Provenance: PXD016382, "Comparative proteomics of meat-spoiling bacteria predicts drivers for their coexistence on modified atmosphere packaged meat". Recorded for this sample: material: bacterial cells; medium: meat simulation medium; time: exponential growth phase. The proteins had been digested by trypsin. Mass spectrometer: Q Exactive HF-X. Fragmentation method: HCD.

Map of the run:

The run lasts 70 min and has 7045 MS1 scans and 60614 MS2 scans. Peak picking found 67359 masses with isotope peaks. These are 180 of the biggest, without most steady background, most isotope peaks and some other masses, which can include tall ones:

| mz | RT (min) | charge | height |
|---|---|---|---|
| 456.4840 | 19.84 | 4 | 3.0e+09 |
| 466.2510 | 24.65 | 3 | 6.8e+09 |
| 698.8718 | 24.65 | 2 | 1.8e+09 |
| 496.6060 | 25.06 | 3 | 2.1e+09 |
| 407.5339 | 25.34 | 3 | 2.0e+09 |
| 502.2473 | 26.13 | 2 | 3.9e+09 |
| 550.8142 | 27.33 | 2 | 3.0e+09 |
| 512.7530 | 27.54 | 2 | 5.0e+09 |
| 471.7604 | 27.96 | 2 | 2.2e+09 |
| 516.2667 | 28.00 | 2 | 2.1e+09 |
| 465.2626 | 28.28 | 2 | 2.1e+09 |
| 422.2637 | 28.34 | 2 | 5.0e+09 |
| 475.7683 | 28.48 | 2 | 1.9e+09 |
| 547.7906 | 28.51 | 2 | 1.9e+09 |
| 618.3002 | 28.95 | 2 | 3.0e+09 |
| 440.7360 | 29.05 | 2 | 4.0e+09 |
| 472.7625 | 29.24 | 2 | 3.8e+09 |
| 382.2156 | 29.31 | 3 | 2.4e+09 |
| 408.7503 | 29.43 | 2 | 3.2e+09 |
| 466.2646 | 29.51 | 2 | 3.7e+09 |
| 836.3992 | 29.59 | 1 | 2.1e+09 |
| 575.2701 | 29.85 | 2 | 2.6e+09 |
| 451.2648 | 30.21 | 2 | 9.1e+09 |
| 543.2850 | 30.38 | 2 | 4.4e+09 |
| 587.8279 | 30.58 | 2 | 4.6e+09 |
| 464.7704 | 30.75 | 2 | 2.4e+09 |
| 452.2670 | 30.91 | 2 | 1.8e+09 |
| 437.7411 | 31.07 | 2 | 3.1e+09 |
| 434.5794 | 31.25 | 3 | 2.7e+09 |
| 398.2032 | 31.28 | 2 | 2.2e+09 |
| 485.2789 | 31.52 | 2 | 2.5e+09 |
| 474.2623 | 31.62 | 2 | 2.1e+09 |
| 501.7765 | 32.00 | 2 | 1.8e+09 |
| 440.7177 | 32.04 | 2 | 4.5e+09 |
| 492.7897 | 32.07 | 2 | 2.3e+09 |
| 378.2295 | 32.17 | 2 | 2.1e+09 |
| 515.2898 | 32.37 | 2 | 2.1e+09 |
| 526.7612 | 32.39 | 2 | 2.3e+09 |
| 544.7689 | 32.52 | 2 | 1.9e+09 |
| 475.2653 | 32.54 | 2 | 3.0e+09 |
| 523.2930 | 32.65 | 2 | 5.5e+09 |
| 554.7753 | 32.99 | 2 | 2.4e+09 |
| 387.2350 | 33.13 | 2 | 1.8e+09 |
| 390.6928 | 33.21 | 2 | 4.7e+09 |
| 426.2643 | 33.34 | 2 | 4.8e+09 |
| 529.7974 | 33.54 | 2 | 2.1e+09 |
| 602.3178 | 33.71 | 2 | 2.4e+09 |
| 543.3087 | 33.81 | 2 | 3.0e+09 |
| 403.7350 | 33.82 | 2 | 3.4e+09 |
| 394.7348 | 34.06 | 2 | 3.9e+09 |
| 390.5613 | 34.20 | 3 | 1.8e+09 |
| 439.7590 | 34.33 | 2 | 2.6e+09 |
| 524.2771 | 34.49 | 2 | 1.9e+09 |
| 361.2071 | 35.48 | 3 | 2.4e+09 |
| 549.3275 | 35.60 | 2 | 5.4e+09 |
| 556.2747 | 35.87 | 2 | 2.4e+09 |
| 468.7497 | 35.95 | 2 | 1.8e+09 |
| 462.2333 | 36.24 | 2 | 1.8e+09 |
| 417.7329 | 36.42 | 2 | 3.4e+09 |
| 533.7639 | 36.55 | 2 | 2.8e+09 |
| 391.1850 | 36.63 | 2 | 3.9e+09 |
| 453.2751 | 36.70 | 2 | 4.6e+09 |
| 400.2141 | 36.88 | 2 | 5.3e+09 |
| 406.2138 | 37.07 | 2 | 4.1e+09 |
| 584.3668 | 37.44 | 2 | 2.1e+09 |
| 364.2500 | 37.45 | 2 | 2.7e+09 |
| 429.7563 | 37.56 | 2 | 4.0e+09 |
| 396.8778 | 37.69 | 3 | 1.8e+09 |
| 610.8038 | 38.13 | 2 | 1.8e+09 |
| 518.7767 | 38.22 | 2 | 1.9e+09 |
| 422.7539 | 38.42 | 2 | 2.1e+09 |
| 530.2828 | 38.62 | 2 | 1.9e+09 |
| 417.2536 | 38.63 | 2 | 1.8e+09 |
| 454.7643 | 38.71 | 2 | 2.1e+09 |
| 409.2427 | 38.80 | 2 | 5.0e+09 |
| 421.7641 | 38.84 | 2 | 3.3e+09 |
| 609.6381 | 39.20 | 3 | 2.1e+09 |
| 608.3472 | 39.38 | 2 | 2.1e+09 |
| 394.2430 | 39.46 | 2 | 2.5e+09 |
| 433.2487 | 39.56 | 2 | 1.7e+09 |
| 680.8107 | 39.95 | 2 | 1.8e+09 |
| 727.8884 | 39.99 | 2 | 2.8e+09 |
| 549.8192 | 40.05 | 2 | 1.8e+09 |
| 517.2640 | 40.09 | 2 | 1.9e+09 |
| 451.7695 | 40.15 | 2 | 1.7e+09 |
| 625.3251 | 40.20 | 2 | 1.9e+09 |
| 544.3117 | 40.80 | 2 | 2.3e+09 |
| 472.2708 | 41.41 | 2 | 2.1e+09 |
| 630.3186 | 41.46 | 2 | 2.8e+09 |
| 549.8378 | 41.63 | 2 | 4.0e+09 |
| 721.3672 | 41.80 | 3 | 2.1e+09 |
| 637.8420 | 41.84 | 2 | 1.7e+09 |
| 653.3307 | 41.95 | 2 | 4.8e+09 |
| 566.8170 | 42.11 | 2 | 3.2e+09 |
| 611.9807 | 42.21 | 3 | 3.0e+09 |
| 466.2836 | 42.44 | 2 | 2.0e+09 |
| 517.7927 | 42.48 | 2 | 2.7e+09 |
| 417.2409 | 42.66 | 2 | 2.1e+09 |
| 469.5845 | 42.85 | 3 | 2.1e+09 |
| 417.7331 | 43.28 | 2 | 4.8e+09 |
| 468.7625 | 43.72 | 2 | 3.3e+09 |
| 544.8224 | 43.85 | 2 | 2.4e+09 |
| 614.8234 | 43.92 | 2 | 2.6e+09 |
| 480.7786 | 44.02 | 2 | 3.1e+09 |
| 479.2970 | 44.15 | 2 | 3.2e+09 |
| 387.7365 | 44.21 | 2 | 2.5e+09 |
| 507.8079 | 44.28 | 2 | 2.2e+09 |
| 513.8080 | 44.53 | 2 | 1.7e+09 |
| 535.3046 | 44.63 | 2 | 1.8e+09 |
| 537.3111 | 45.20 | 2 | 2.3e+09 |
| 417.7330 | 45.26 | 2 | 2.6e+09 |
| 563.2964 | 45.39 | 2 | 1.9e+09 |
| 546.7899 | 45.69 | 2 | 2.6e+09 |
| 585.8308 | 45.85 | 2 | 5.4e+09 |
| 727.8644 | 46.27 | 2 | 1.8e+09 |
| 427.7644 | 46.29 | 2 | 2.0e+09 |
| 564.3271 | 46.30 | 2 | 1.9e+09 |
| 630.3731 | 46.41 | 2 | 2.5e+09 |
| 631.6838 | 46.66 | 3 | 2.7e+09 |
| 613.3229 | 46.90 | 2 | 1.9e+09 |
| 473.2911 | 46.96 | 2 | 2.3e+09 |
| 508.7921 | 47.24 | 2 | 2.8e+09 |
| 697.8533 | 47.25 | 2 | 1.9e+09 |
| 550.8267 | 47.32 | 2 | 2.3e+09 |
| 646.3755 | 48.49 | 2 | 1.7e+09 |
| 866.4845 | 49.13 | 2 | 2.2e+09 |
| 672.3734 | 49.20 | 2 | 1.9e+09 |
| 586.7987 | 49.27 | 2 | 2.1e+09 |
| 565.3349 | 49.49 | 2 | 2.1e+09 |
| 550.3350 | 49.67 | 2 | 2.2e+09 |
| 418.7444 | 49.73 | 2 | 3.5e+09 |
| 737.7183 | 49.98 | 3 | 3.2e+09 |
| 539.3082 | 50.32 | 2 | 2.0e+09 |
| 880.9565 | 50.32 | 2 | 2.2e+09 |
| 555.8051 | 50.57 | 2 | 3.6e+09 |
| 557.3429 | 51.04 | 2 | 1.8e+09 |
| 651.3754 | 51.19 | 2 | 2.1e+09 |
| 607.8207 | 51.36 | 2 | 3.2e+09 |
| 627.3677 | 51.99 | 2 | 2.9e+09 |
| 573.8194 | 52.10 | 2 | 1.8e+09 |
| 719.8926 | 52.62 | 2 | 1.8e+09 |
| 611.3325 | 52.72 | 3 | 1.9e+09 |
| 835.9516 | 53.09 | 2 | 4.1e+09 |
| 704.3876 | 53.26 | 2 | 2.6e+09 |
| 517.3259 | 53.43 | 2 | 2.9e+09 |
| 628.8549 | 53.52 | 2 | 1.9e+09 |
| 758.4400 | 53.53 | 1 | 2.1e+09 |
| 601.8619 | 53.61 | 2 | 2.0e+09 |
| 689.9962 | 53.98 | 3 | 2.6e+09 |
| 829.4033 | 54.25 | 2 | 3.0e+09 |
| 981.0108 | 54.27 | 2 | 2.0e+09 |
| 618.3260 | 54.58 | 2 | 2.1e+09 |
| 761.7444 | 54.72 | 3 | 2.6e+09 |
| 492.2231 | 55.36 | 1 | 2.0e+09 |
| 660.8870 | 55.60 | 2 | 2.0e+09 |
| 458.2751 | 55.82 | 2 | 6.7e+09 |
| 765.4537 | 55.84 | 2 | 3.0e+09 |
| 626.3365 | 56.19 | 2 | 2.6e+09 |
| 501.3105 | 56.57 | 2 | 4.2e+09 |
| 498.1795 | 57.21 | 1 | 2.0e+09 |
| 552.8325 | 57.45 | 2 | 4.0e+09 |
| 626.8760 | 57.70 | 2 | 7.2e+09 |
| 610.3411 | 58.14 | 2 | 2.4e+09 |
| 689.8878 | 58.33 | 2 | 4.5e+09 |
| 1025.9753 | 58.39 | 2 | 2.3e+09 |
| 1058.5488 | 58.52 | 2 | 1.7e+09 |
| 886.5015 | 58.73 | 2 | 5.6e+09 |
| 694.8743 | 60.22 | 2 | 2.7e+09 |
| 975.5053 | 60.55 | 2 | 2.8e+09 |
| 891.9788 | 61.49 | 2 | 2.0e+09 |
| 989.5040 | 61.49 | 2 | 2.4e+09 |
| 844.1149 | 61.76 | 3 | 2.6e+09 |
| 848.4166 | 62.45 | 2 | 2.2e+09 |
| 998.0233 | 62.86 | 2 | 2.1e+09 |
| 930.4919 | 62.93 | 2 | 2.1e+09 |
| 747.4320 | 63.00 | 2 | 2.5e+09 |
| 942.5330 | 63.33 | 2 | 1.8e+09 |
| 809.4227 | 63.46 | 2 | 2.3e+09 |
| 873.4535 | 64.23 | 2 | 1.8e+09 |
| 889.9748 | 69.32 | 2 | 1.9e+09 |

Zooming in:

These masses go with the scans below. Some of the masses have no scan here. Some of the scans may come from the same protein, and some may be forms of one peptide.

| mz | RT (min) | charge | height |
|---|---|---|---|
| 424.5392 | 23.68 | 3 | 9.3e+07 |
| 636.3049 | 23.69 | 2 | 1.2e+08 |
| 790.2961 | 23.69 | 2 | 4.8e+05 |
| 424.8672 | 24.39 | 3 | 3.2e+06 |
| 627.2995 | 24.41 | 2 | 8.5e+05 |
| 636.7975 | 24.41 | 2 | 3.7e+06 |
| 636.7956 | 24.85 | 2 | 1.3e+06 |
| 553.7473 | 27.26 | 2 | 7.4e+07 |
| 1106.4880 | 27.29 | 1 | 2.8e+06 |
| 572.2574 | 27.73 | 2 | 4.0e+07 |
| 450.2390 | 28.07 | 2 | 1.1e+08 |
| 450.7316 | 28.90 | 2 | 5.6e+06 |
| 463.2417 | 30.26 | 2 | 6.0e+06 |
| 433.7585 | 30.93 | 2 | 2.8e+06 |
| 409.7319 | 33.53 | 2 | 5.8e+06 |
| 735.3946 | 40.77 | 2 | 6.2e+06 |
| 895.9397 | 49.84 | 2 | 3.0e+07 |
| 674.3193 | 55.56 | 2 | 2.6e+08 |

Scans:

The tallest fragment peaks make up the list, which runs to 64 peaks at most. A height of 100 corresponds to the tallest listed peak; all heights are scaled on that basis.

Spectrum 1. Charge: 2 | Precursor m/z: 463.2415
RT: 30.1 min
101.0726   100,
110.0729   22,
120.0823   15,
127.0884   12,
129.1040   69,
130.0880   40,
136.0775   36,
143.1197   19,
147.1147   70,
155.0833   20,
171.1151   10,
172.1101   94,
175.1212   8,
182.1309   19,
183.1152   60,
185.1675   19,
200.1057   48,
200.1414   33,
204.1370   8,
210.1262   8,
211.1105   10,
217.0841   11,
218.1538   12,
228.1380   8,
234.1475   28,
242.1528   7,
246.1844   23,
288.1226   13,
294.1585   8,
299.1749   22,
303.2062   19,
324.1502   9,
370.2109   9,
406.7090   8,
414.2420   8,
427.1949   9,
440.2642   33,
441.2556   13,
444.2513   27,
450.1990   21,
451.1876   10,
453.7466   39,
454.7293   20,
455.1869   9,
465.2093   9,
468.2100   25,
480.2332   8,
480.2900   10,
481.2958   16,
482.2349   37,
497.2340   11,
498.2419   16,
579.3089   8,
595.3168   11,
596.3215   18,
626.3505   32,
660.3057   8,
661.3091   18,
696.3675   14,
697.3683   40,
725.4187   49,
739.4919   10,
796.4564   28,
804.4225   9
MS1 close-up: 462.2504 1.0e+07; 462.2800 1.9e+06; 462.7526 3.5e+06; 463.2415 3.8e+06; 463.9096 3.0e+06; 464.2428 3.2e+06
Peaks accounted for: no ion series assigned
Putative IDs: unassigned

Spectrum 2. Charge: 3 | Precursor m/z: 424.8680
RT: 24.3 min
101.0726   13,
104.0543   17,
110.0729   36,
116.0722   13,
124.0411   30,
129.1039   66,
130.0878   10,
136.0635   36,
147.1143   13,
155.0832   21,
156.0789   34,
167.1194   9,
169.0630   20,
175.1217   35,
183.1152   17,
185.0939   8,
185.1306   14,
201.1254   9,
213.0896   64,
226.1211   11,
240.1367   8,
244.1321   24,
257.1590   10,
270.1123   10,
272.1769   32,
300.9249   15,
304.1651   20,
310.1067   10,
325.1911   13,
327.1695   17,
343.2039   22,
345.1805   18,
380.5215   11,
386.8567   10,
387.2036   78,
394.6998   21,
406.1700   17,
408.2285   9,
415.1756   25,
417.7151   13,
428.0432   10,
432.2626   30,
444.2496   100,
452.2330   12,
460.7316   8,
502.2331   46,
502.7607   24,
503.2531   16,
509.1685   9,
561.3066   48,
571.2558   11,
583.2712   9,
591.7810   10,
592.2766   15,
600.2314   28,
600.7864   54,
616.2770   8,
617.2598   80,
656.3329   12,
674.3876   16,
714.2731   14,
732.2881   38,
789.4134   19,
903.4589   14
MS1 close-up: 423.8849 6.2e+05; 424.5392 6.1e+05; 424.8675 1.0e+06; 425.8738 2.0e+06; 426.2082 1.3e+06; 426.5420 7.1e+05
Peaks accounted for:
116.0722 → y1
226.1211 → b2-H2O
244.1321 → b2
272.1769 → y2
325.1911 → b3-H2O
343.2039 → b3
387.2036 → y3
406.1700 → y7-H2O++
415.1756 → y7++
444.2496 → b4
502.2331 → y4
600.2314 → y5-NH3
617.2598 → y5
656.3329 → b6
714.2731 → y6-H2O
732.2881 → y6
Putative IDs:
- KDVTPDN[+0.9840]DDRP (99%)
From: PspC domain-containing protein (C122C_0671, A0A9Q3SWK6)

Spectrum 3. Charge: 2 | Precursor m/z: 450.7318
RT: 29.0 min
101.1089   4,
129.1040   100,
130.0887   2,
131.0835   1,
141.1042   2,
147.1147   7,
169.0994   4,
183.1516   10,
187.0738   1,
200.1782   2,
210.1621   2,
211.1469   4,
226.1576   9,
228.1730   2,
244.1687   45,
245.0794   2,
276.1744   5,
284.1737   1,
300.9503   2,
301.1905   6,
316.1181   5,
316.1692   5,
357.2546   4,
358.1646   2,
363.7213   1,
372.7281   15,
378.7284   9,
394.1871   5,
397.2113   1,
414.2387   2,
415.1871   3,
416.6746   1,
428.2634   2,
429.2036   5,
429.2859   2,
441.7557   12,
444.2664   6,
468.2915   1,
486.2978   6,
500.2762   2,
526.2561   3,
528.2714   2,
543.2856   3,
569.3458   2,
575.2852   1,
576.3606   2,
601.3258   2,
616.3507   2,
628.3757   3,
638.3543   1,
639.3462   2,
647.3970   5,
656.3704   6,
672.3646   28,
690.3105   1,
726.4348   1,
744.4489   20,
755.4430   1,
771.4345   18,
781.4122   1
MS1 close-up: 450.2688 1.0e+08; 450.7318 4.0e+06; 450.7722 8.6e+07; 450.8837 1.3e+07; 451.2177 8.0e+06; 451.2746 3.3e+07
Peaks accounted for: no ion series assigned
Putative IDs: unknown

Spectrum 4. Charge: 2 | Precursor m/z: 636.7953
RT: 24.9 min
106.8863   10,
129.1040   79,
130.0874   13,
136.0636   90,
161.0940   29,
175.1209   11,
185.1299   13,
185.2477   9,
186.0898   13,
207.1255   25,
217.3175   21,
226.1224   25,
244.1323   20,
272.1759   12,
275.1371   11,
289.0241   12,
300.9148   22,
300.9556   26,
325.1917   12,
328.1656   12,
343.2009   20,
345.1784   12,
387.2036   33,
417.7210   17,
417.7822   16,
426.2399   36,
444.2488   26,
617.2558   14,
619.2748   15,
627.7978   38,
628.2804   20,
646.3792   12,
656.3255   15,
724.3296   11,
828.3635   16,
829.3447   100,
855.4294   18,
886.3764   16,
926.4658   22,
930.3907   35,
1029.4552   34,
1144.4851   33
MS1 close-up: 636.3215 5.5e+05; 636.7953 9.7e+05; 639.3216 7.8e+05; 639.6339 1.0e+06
The same neutral mass as scan 2, at another charge. The peaks in common include that scan's b2, b3, b4, b6, y2, y3 and y5.
Peaks accounted for:
226.1224 → b2-H2O
244.1323 → b2
272.1759 → y2
325.1917 → b3-H2O
343.2009 → b3
387.2036 → y3
426.2399 → b4-H2O
444.2488 → b4
617.2558 → y5
627.7978 → precursor-H2O++
628.2804 → precursor-NH3++
656.3255 → b6
829.3447 → y7
886.3764 → b8
930.3907 → y8
1029.4552 → y9
1144.4851 → y10
Putative IDs:
- KDVTPDN[+0.9840]DDRP (95%)
From: PspC domain-containing protein (C122C_0671, A0A9Q3SWK6)

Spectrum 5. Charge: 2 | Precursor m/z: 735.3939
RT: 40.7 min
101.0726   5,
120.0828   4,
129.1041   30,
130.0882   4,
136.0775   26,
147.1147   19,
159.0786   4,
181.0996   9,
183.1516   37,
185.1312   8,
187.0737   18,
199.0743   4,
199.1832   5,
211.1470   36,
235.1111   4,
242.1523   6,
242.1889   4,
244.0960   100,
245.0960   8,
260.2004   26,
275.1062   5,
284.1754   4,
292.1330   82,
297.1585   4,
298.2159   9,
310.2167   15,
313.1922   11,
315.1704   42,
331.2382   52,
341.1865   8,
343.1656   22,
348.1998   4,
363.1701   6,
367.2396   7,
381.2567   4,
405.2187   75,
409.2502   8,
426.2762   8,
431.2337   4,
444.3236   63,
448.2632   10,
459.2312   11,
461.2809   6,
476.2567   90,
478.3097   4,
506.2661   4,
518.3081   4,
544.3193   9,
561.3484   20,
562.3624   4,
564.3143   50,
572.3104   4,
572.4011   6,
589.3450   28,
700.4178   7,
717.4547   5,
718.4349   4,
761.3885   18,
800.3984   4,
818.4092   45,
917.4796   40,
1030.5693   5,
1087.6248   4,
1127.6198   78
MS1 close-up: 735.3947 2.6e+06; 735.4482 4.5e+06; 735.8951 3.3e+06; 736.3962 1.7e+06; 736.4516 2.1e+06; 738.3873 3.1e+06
Peaks accounted for:
129.1041 → y1-H2O
130.0882 → y1-NH3
147.1147 → y1
159.0786 → a2
187.0737 → b2
244.0960 → b3
310.2167 → int(VPI)
315.1704 → a4
341.1865 → int(VGPS)
343.1656 → b4
367.2396 → int(GVPI)
506.2661 → y5
564.3143 → y12++
761.3885 → y8
800.3984 → y9-H2O
818.4092 → y9
917.4796 → y10
1030.5693 → y11
1127.6198 → y12
Putative IDs:
- DAGVPIVGPSANTSGK (99%)
From: Threonylcarbamoyl-AMP synthase (KIJ12_00740, A0A9Q3SVI4)

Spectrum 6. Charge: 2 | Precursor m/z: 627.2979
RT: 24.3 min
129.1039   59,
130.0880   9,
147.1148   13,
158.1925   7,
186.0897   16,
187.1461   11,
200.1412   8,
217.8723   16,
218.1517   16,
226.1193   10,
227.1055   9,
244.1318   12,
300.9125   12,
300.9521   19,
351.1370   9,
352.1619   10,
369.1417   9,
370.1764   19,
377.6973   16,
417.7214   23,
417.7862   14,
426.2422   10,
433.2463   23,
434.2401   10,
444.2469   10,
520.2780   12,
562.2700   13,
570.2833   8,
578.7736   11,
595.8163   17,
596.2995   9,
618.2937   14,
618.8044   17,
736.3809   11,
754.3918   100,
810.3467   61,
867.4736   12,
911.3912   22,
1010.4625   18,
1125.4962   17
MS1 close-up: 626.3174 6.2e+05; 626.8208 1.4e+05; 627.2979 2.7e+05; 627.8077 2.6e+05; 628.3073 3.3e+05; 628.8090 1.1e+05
Peaks accounted for:
226.1193 → b2-H2O
227.1055 → b2-NH3
244.1318 → b2
370.1764 → y3-NH3
426.2422 → b4-H2O
444.2469 → b4
618.2937 → precursor-H2O++
810.3467 → y7
911.3912 → y8
1010.4625 → y9
1125.4962 → y10
Putative IDs:
- KDVTPD[-18.0106]NDDRP (10%)
- KDVTPDND[-18.0106]DRP (10%)
- KDVTPDNDD[-18.0106]RP (10%)
Too few site-determining ions to place the modification firmly.
From: PspC domain-containing protein (C122C_0671, A0A9Q3SWK6), if the peptide is right

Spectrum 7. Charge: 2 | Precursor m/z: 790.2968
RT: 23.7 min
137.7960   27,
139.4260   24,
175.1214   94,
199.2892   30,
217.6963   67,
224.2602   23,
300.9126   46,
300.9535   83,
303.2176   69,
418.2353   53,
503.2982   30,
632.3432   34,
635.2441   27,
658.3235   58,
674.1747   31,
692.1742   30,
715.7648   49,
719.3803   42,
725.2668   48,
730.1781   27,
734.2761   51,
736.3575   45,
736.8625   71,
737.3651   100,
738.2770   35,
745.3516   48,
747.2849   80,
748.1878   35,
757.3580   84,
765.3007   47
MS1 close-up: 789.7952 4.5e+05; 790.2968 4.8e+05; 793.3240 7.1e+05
Peaks accounted for: no ion series assigned
Putative IDs: not identified

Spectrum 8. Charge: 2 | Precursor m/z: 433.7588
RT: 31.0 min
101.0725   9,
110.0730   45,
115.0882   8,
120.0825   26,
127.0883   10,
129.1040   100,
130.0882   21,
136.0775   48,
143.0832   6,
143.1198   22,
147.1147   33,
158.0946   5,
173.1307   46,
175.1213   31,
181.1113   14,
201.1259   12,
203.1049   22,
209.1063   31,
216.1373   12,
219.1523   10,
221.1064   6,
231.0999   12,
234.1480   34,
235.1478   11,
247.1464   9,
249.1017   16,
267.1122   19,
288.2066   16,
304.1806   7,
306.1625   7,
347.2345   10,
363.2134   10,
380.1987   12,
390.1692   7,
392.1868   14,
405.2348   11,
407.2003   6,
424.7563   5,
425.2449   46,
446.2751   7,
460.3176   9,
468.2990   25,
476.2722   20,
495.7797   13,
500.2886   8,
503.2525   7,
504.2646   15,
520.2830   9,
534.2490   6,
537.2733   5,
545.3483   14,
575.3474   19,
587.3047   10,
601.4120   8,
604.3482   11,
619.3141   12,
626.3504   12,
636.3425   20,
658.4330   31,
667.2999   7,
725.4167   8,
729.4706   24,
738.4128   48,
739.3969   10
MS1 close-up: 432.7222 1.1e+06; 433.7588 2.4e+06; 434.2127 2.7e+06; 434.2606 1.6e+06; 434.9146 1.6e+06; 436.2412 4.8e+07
Peaks accounted for:
129.1040 → y1-H2O
130.0882 → y1-NH3
136.0775 → Y immonium
147.1147 → y1
216.1373 → y2-H2O
234.1480 → y2
347.2345 → y3
424.7563 → precursor-H2O++
425.2449 → precursor-NH3++
503.2525 → b4-NH3
520.2830 → b4
575.3474 → y5
Putative IDs:
- YKVEISK (95%)
From: PRD domain-containing protein (RAK27_00185, A0AAW9JL12, Carnobacterium maltaromaticum)

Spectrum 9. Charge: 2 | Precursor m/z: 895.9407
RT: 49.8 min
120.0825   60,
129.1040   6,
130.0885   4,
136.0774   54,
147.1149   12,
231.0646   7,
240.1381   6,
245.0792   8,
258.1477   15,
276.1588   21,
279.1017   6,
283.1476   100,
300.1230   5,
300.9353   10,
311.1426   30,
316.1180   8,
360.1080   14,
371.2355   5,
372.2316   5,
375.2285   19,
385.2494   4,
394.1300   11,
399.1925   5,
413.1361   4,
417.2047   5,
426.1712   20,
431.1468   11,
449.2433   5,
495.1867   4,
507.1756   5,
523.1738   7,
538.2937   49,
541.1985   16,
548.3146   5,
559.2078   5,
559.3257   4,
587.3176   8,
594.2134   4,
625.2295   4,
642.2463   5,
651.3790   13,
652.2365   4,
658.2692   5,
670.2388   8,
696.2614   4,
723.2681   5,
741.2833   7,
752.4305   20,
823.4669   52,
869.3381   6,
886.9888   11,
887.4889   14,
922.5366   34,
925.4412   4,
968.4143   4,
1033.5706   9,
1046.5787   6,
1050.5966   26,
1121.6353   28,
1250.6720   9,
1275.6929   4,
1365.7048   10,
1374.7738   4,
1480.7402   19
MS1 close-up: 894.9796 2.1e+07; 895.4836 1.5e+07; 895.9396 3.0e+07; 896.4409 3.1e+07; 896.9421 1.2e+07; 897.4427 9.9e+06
Peaks accounted for:
120.0825 → F immonium
129.1040 → y1-H2O
130.0885 → y1-NH3
136.0774 → Y immonium
147.1149 → y1
231.0646 → int(DD)
245.0792 → int(DE)
258.1477 → y2-H2O
276.1588 → y2
279.1017 → int(YD)
283.1476 → a2
311.1426 → b2
316.1180 → int(DEA)
360.1080 → int(DDE)
375.2285 → y3
385.2494 → int(VATI)
394.1300 → int(YDD)
426.1712 → b3
431.1468 → int(DDEA)
449.2433 → int(ATIY)
523.1738 → int(YDDE)
538.2937 → y4
541.1985 → b4
642.2463 → a5
651.3790 → y5
652.2365 → b5-H2O
670.2388 → b5
723.2681 → b6-H2O
741.2833 → b6
752.4305 → y6
823.4669 → y7
869.3381 → b7
922.5366 → y8
968.4143 → b8
1033.5706 → y9-NH3
1050.5966 → y9
1121.6353 → y10
1250.6720 → y11
1365.7048 → y12
1480.7402 → y13
Putative IDs:
- FYDDEAQVATIYVEK (99%)
From: Threonylcarbamoyl-AMP synthase (KIJ12_00740, A0A9Q3SVI4)

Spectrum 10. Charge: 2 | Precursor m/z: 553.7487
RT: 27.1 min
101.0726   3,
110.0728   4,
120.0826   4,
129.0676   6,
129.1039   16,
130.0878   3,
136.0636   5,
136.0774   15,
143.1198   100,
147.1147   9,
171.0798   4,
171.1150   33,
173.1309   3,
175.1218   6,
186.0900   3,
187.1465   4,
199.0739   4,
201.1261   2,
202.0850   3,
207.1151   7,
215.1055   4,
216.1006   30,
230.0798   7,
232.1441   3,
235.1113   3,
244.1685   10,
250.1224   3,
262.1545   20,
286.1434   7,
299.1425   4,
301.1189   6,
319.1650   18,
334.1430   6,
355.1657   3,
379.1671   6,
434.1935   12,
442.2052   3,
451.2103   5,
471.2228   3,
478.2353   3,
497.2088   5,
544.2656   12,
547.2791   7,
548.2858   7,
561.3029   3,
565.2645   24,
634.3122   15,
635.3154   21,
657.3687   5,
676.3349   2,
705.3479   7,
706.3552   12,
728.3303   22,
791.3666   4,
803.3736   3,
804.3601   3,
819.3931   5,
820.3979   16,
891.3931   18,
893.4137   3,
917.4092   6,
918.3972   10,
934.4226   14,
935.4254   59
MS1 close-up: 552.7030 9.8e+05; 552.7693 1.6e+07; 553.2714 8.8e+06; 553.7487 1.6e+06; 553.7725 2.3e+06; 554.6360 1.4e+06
Peaks accounted for:
136.0774 → Y immonium
175.1218 → y1
199.0739 → b2-NH3
216.1006 → b2
262.1545 → y2
379.1671 → b3
478.2353 → y4
565.2645 → y5
728.3303 → y6
891.3931 → y7
Putative IDs:
- TNYYSTDSR (99%)
From: PspC domain-containing protein (C122C_0671, A0A9Q3SWK6)

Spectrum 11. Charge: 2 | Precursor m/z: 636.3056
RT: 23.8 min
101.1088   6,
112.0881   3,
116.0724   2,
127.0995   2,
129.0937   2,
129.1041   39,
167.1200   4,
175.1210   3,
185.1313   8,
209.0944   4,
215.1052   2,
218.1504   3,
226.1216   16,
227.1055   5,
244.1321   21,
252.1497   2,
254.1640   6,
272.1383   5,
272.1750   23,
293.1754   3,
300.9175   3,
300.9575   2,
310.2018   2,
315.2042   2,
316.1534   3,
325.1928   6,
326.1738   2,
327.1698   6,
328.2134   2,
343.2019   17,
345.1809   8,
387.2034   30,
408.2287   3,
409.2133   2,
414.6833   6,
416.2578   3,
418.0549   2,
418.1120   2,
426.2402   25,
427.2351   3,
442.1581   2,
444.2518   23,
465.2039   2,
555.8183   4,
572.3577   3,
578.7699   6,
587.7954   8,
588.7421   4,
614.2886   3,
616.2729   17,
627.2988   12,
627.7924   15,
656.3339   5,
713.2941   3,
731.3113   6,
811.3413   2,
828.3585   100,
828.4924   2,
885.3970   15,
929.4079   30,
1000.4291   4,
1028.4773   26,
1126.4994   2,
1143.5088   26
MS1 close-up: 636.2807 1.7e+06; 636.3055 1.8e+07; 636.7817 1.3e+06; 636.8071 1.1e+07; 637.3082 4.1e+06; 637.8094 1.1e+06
Against scan 4, the neutral mass is about 0.98 Da lighter. Recurring here: that scan's b2, b3, b4, b6, y2 and y3. Shifted by that mass: that scan's y5 to 616.2729, y7 to 828.3585, y8 to 929.4079, y9 to 1028.4773, y10 to 1143.5088.
Peaks accounted for:
101.1088 → a1
112.0881 → R-NH3 immonium
116.0724 → y1
215.1052 → int(DV)
226.1216 → b2-H2O
227.1055 → b2-NH3
244.1321 → b2
254.1640 → y2-H2O
272.1383 → int(DR)
272.1750 → y2
315.2042 → a3
316.1534 → int(DVT)
325.1928 → b3-H2O
326.1738 → b3-NH3
343.2019 → b3
387.2034 → y3
414.6833 → y7++
416.2578 → a4
426.2402 → b4-H2O
444.2518 → b4
465.2039 → y8++
578.7699 → b10++
616.2729 → y5
627.2988 → precursor-H2O++
627.7924 → precursor-NH3++
656.3339 → b6
713.2941 → y6-H2O
731.3113 → y6
828.3585 → y7
929.4079 → y8
1000.4291 → b9
1028.4773 → y9
1143.5088 → y10
Putative IDs:
- KDVTPDNDDRP (99%)
From: PspC domain-containing protein (C122C_0671, A0A9Q3SWK6)

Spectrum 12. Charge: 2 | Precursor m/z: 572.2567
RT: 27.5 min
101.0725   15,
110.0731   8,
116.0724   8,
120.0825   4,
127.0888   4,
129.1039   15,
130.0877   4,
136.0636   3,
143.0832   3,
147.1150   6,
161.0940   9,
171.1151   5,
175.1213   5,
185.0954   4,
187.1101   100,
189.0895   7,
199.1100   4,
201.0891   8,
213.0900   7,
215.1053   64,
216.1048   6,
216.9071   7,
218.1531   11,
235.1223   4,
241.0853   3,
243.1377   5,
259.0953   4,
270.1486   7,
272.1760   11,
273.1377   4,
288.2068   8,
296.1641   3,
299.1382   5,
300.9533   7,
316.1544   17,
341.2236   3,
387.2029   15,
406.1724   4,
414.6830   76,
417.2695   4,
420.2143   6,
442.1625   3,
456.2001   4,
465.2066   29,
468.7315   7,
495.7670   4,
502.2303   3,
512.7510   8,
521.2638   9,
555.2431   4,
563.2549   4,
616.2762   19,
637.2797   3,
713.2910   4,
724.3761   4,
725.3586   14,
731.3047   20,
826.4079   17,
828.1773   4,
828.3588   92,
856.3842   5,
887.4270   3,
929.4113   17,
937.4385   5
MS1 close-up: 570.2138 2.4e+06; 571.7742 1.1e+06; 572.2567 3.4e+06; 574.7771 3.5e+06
Relative to scan 11, this peptide measures about 128.10 Da lighter. The peaks in common include that scan's y2, y3, y5, y6, y7, y7++, y8 and y8++. Moved by the same mass: scan 11's b3 to 215.1053 (b2 here), b4 to 316.1544 (b3 here).
Peaks accounted for:
116.0724 → y1
171.1151 → int(TP-CO)
185.0954 → int(PD-CO)
187.1101 → a2
199.1100 → int(TP)
213.0900 → int(PD)
215.1053 → b2
272.1760 → y2
316.1544 → b3
387.2029 → y3
406.1724 → y7-NH3++
414.6830 → y7++
442.1625 → int(PDND)
456.2001 → y8-H2O++
465.2066 → y8++
502.2303 → y4
563.2549 → precursor-H2O++
616.2762 → y5
713.2910 → y6-H2O
731.3047 → y6
828.3588 → y7
929.4113 → y8
Putative IDs:
- DVTPDNDDRP (99%)
From: PspC domain-containing protein (C122C_0671, A0A9Q3SWK6)
Apparently also in the isolation window: TSQTGFTSDAK/2 at m/z 571.78, with y1 147.1150, b2 189.0895, y2 218.1531, y4 420.2143, y5 521.2638, y7 725.3586, y8 826.4079

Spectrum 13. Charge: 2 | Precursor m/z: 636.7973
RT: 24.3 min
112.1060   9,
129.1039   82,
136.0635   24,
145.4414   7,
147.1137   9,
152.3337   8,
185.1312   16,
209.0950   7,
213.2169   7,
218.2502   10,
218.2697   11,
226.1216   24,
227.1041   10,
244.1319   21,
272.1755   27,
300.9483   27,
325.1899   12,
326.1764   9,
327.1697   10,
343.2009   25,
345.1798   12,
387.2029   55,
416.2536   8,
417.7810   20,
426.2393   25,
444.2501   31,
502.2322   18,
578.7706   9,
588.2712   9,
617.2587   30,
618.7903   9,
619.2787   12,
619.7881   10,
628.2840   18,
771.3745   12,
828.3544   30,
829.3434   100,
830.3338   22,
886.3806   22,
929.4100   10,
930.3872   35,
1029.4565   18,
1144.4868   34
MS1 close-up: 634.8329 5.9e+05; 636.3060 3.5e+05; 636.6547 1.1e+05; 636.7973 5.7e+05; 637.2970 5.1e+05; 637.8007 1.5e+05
The same neutral mass as scan 2, at another charge and at about the same time. Recurring here: that scan's b2, b3, b4, y2, y3, y4 and y5.
Peaks accounted for:
226.1216 → b2-H2O
227.1041 → b2-NH3
244.1319 → b2
272.1755 → y2
325.1899 → b3-H2O
326.1764 → b3-NH3
343.2009 → b3
387.2029 → y3
416.2536 → a4
426.2393 → b4-H2O
444.2501 → b4
502.2322 → y4
617.2587 → y5
628.2840 → precursor-NH3++
829.3434 → y7
886.3806 → b8
930.3872 → y8
1029.4565 → y9
1144.4868 → y10
Putative IDs:
- KDVTPDN[+0.9840]DDRP (99%)
From: PspC domain-containing protein (C122C_0671, A0A9Q3SWK6)

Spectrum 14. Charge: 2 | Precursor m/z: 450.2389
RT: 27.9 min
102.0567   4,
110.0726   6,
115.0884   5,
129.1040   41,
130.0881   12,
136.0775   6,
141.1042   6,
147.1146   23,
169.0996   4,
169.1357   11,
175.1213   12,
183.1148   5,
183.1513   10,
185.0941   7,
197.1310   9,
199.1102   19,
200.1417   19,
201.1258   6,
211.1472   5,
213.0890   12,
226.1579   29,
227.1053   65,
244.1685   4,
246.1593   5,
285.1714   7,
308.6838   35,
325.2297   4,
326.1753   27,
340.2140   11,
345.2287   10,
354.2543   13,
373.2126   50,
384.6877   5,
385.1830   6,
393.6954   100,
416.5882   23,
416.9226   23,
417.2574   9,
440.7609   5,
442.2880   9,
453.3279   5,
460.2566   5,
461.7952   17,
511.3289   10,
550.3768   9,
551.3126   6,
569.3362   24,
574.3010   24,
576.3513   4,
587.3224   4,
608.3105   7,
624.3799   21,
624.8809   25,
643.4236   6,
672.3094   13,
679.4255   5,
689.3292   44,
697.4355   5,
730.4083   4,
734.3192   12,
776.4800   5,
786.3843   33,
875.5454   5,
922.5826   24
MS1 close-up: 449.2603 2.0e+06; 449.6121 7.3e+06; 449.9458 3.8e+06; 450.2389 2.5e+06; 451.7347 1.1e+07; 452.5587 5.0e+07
Peaks accounted for:
175.1213 → y1
183.1513 → a2
211.1472 → b2
246.1593 → y2
326.1753 → b3
345.2287 → y3
384.6877 → y7-H2O++
385.1830 → y7-NH3++
393.6954 → y7++
460.2566 → y4
574.3010 → y5
672.3094 → y6-NH3
689.3292 → y6
786.3843 → y7
Putative IDs:
- LPDNDVAR (99%)
From: Threonylcarbamoyl-AMP synthase (KIJ12_00740, A0A9Q3SVI4)

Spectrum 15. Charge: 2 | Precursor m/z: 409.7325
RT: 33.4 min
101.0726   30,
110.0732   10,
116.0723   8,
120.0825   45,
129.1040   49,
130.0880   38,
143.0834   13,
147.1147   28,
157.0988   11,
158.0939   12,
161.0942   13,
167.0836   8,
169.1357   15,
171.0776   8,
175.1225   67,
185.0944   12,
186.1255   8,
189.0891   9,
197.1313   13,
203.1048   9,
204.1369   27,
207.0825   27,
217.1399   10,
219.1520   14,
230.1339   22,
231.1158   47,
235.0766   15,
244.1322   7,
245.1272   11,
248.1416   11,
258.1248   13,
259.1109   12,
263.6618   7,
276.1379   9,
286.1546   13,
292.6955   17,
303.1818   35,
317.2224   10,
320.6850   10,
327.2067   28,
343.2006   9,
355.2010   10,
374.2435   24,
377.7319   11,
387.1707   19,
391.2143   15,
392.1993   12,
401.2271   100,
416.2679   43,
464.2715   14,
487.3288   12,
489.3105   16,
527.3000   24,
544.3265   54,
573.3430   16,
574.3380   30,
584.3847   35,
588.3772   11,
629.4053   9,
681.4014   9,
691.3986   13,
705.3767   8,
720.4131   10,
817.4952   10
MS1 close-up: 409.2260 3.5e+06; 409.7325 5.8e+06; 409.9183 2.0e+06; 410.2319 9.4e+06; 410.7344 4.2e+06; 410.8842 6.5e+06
Peaks accounted for:
129.1040 → y1-H2O
130.0880 → y1-NH3
147.1147 → y1
171.0776 → b2-CH4SO
186.1255 → y2-H2O
204.1369 → y2
207.0825 → a2
235.0766 → b2
292.6955 → y6++
317.2224 → y3
327.2067 → y7-H2O++
355.2010 → int(SPIG)
374.2435 → y4
377.7319 → precursor-CH4SO++
487.3288 → y5
584.3847 → y6
Putative IDs:
- M[+15.9949]SPIGIGK (99%)
From: Threonylcarbamoyl-AMP synthase (KIJ12_00740, A0A9Q3SVI4)

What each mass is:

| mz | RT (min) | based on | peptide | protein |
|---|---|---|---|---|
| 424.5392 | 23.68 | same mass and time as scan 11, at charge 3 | KDVTPDNDDRP | PspC domain-containing protein (A0A9Q3SWK6) |
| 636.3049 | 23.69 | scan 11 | KDVTPDNDDRP | PspC domain-containing protein (A0A9Q3SWK6) |
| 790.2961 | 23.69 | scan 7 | unassigned | - |
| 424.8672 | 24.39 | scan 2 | KDVTPDN[+0.9840]DDRP | PspC domain-containing protein (A0A9Q3SWK6) |
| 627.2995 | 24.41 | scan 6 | KDVTPD[-18.0106]NDDRP (only a guess) | PspC domain-containing protein (A0A9Q3SWK6), if the peptide is right |
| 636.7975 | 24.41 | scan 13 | KDVTPDN[+0.9840]DDRP | PspC domain-containing protein (A0A9Q3SWK6) |
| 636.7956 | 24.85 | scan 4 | KDVTPDN[+0.9840]DDRP | PspC domain-containing protein (A0A9Q3SWK6) |
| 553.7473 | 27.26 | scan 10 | TNYYSTDSR | PspC domain-containing protein (A0A9Q3SWK6) |
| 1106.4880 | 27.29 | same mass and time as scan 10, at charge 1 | TNYYSTDSR | PspC domain-containing protein (A0A9Q3SWK6) |
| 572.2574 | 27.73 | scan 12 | DVTPDNDDRP | PspC domain-containing protein (A0A9Q3SWK6) |
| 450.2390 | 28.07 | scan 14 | LPDNDVAR | Threonylcarbamoyl-AMP synthase (A0A9Q3SVI4) |
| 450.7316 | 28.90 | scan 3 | unassigned | - |
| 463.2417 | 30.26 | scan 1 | unassigned | - |
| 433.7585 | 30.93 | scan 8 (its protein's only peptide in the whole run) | YKVEISK | PRD domain-containing protein (A0AAW9JL12) (rests on one peptide) |
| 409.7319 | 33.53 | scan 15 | M[+15.9949]SPIGIGK | Threonylcarbamoyl-AMP synthase (A0A9Q3SVI4) |
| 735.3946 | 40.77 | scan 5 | DAGVPIVGPSANTSGK | Threonylcarbamoyl-AMP synthase (A0A9Q3SVI4) |
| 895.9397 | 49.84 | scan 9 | FYDDEAQVATIYVEK | Threonylcarbamoyl-AMP synthase (A0A9Q3SVI4) |
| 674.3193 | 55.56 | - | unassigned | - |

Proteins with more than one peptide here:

- Scans 2, 4, 10, 11, 12 and 13: 3 peptides of PspC domain-containing protein (C122C_0671, A0A9Q3SWK6). These scans cover residues 68-87 of its 87 residues. Scan 6 may belong here too.
- Scans 5, 9, 14 and 15: 4 peptides of Threonylcarbamoyl-AMP synthase (KIJ12_00740, A0A9Q3SVI4). These scans cover residues 117-124, 129-144 and 296-318 of its 335 residues.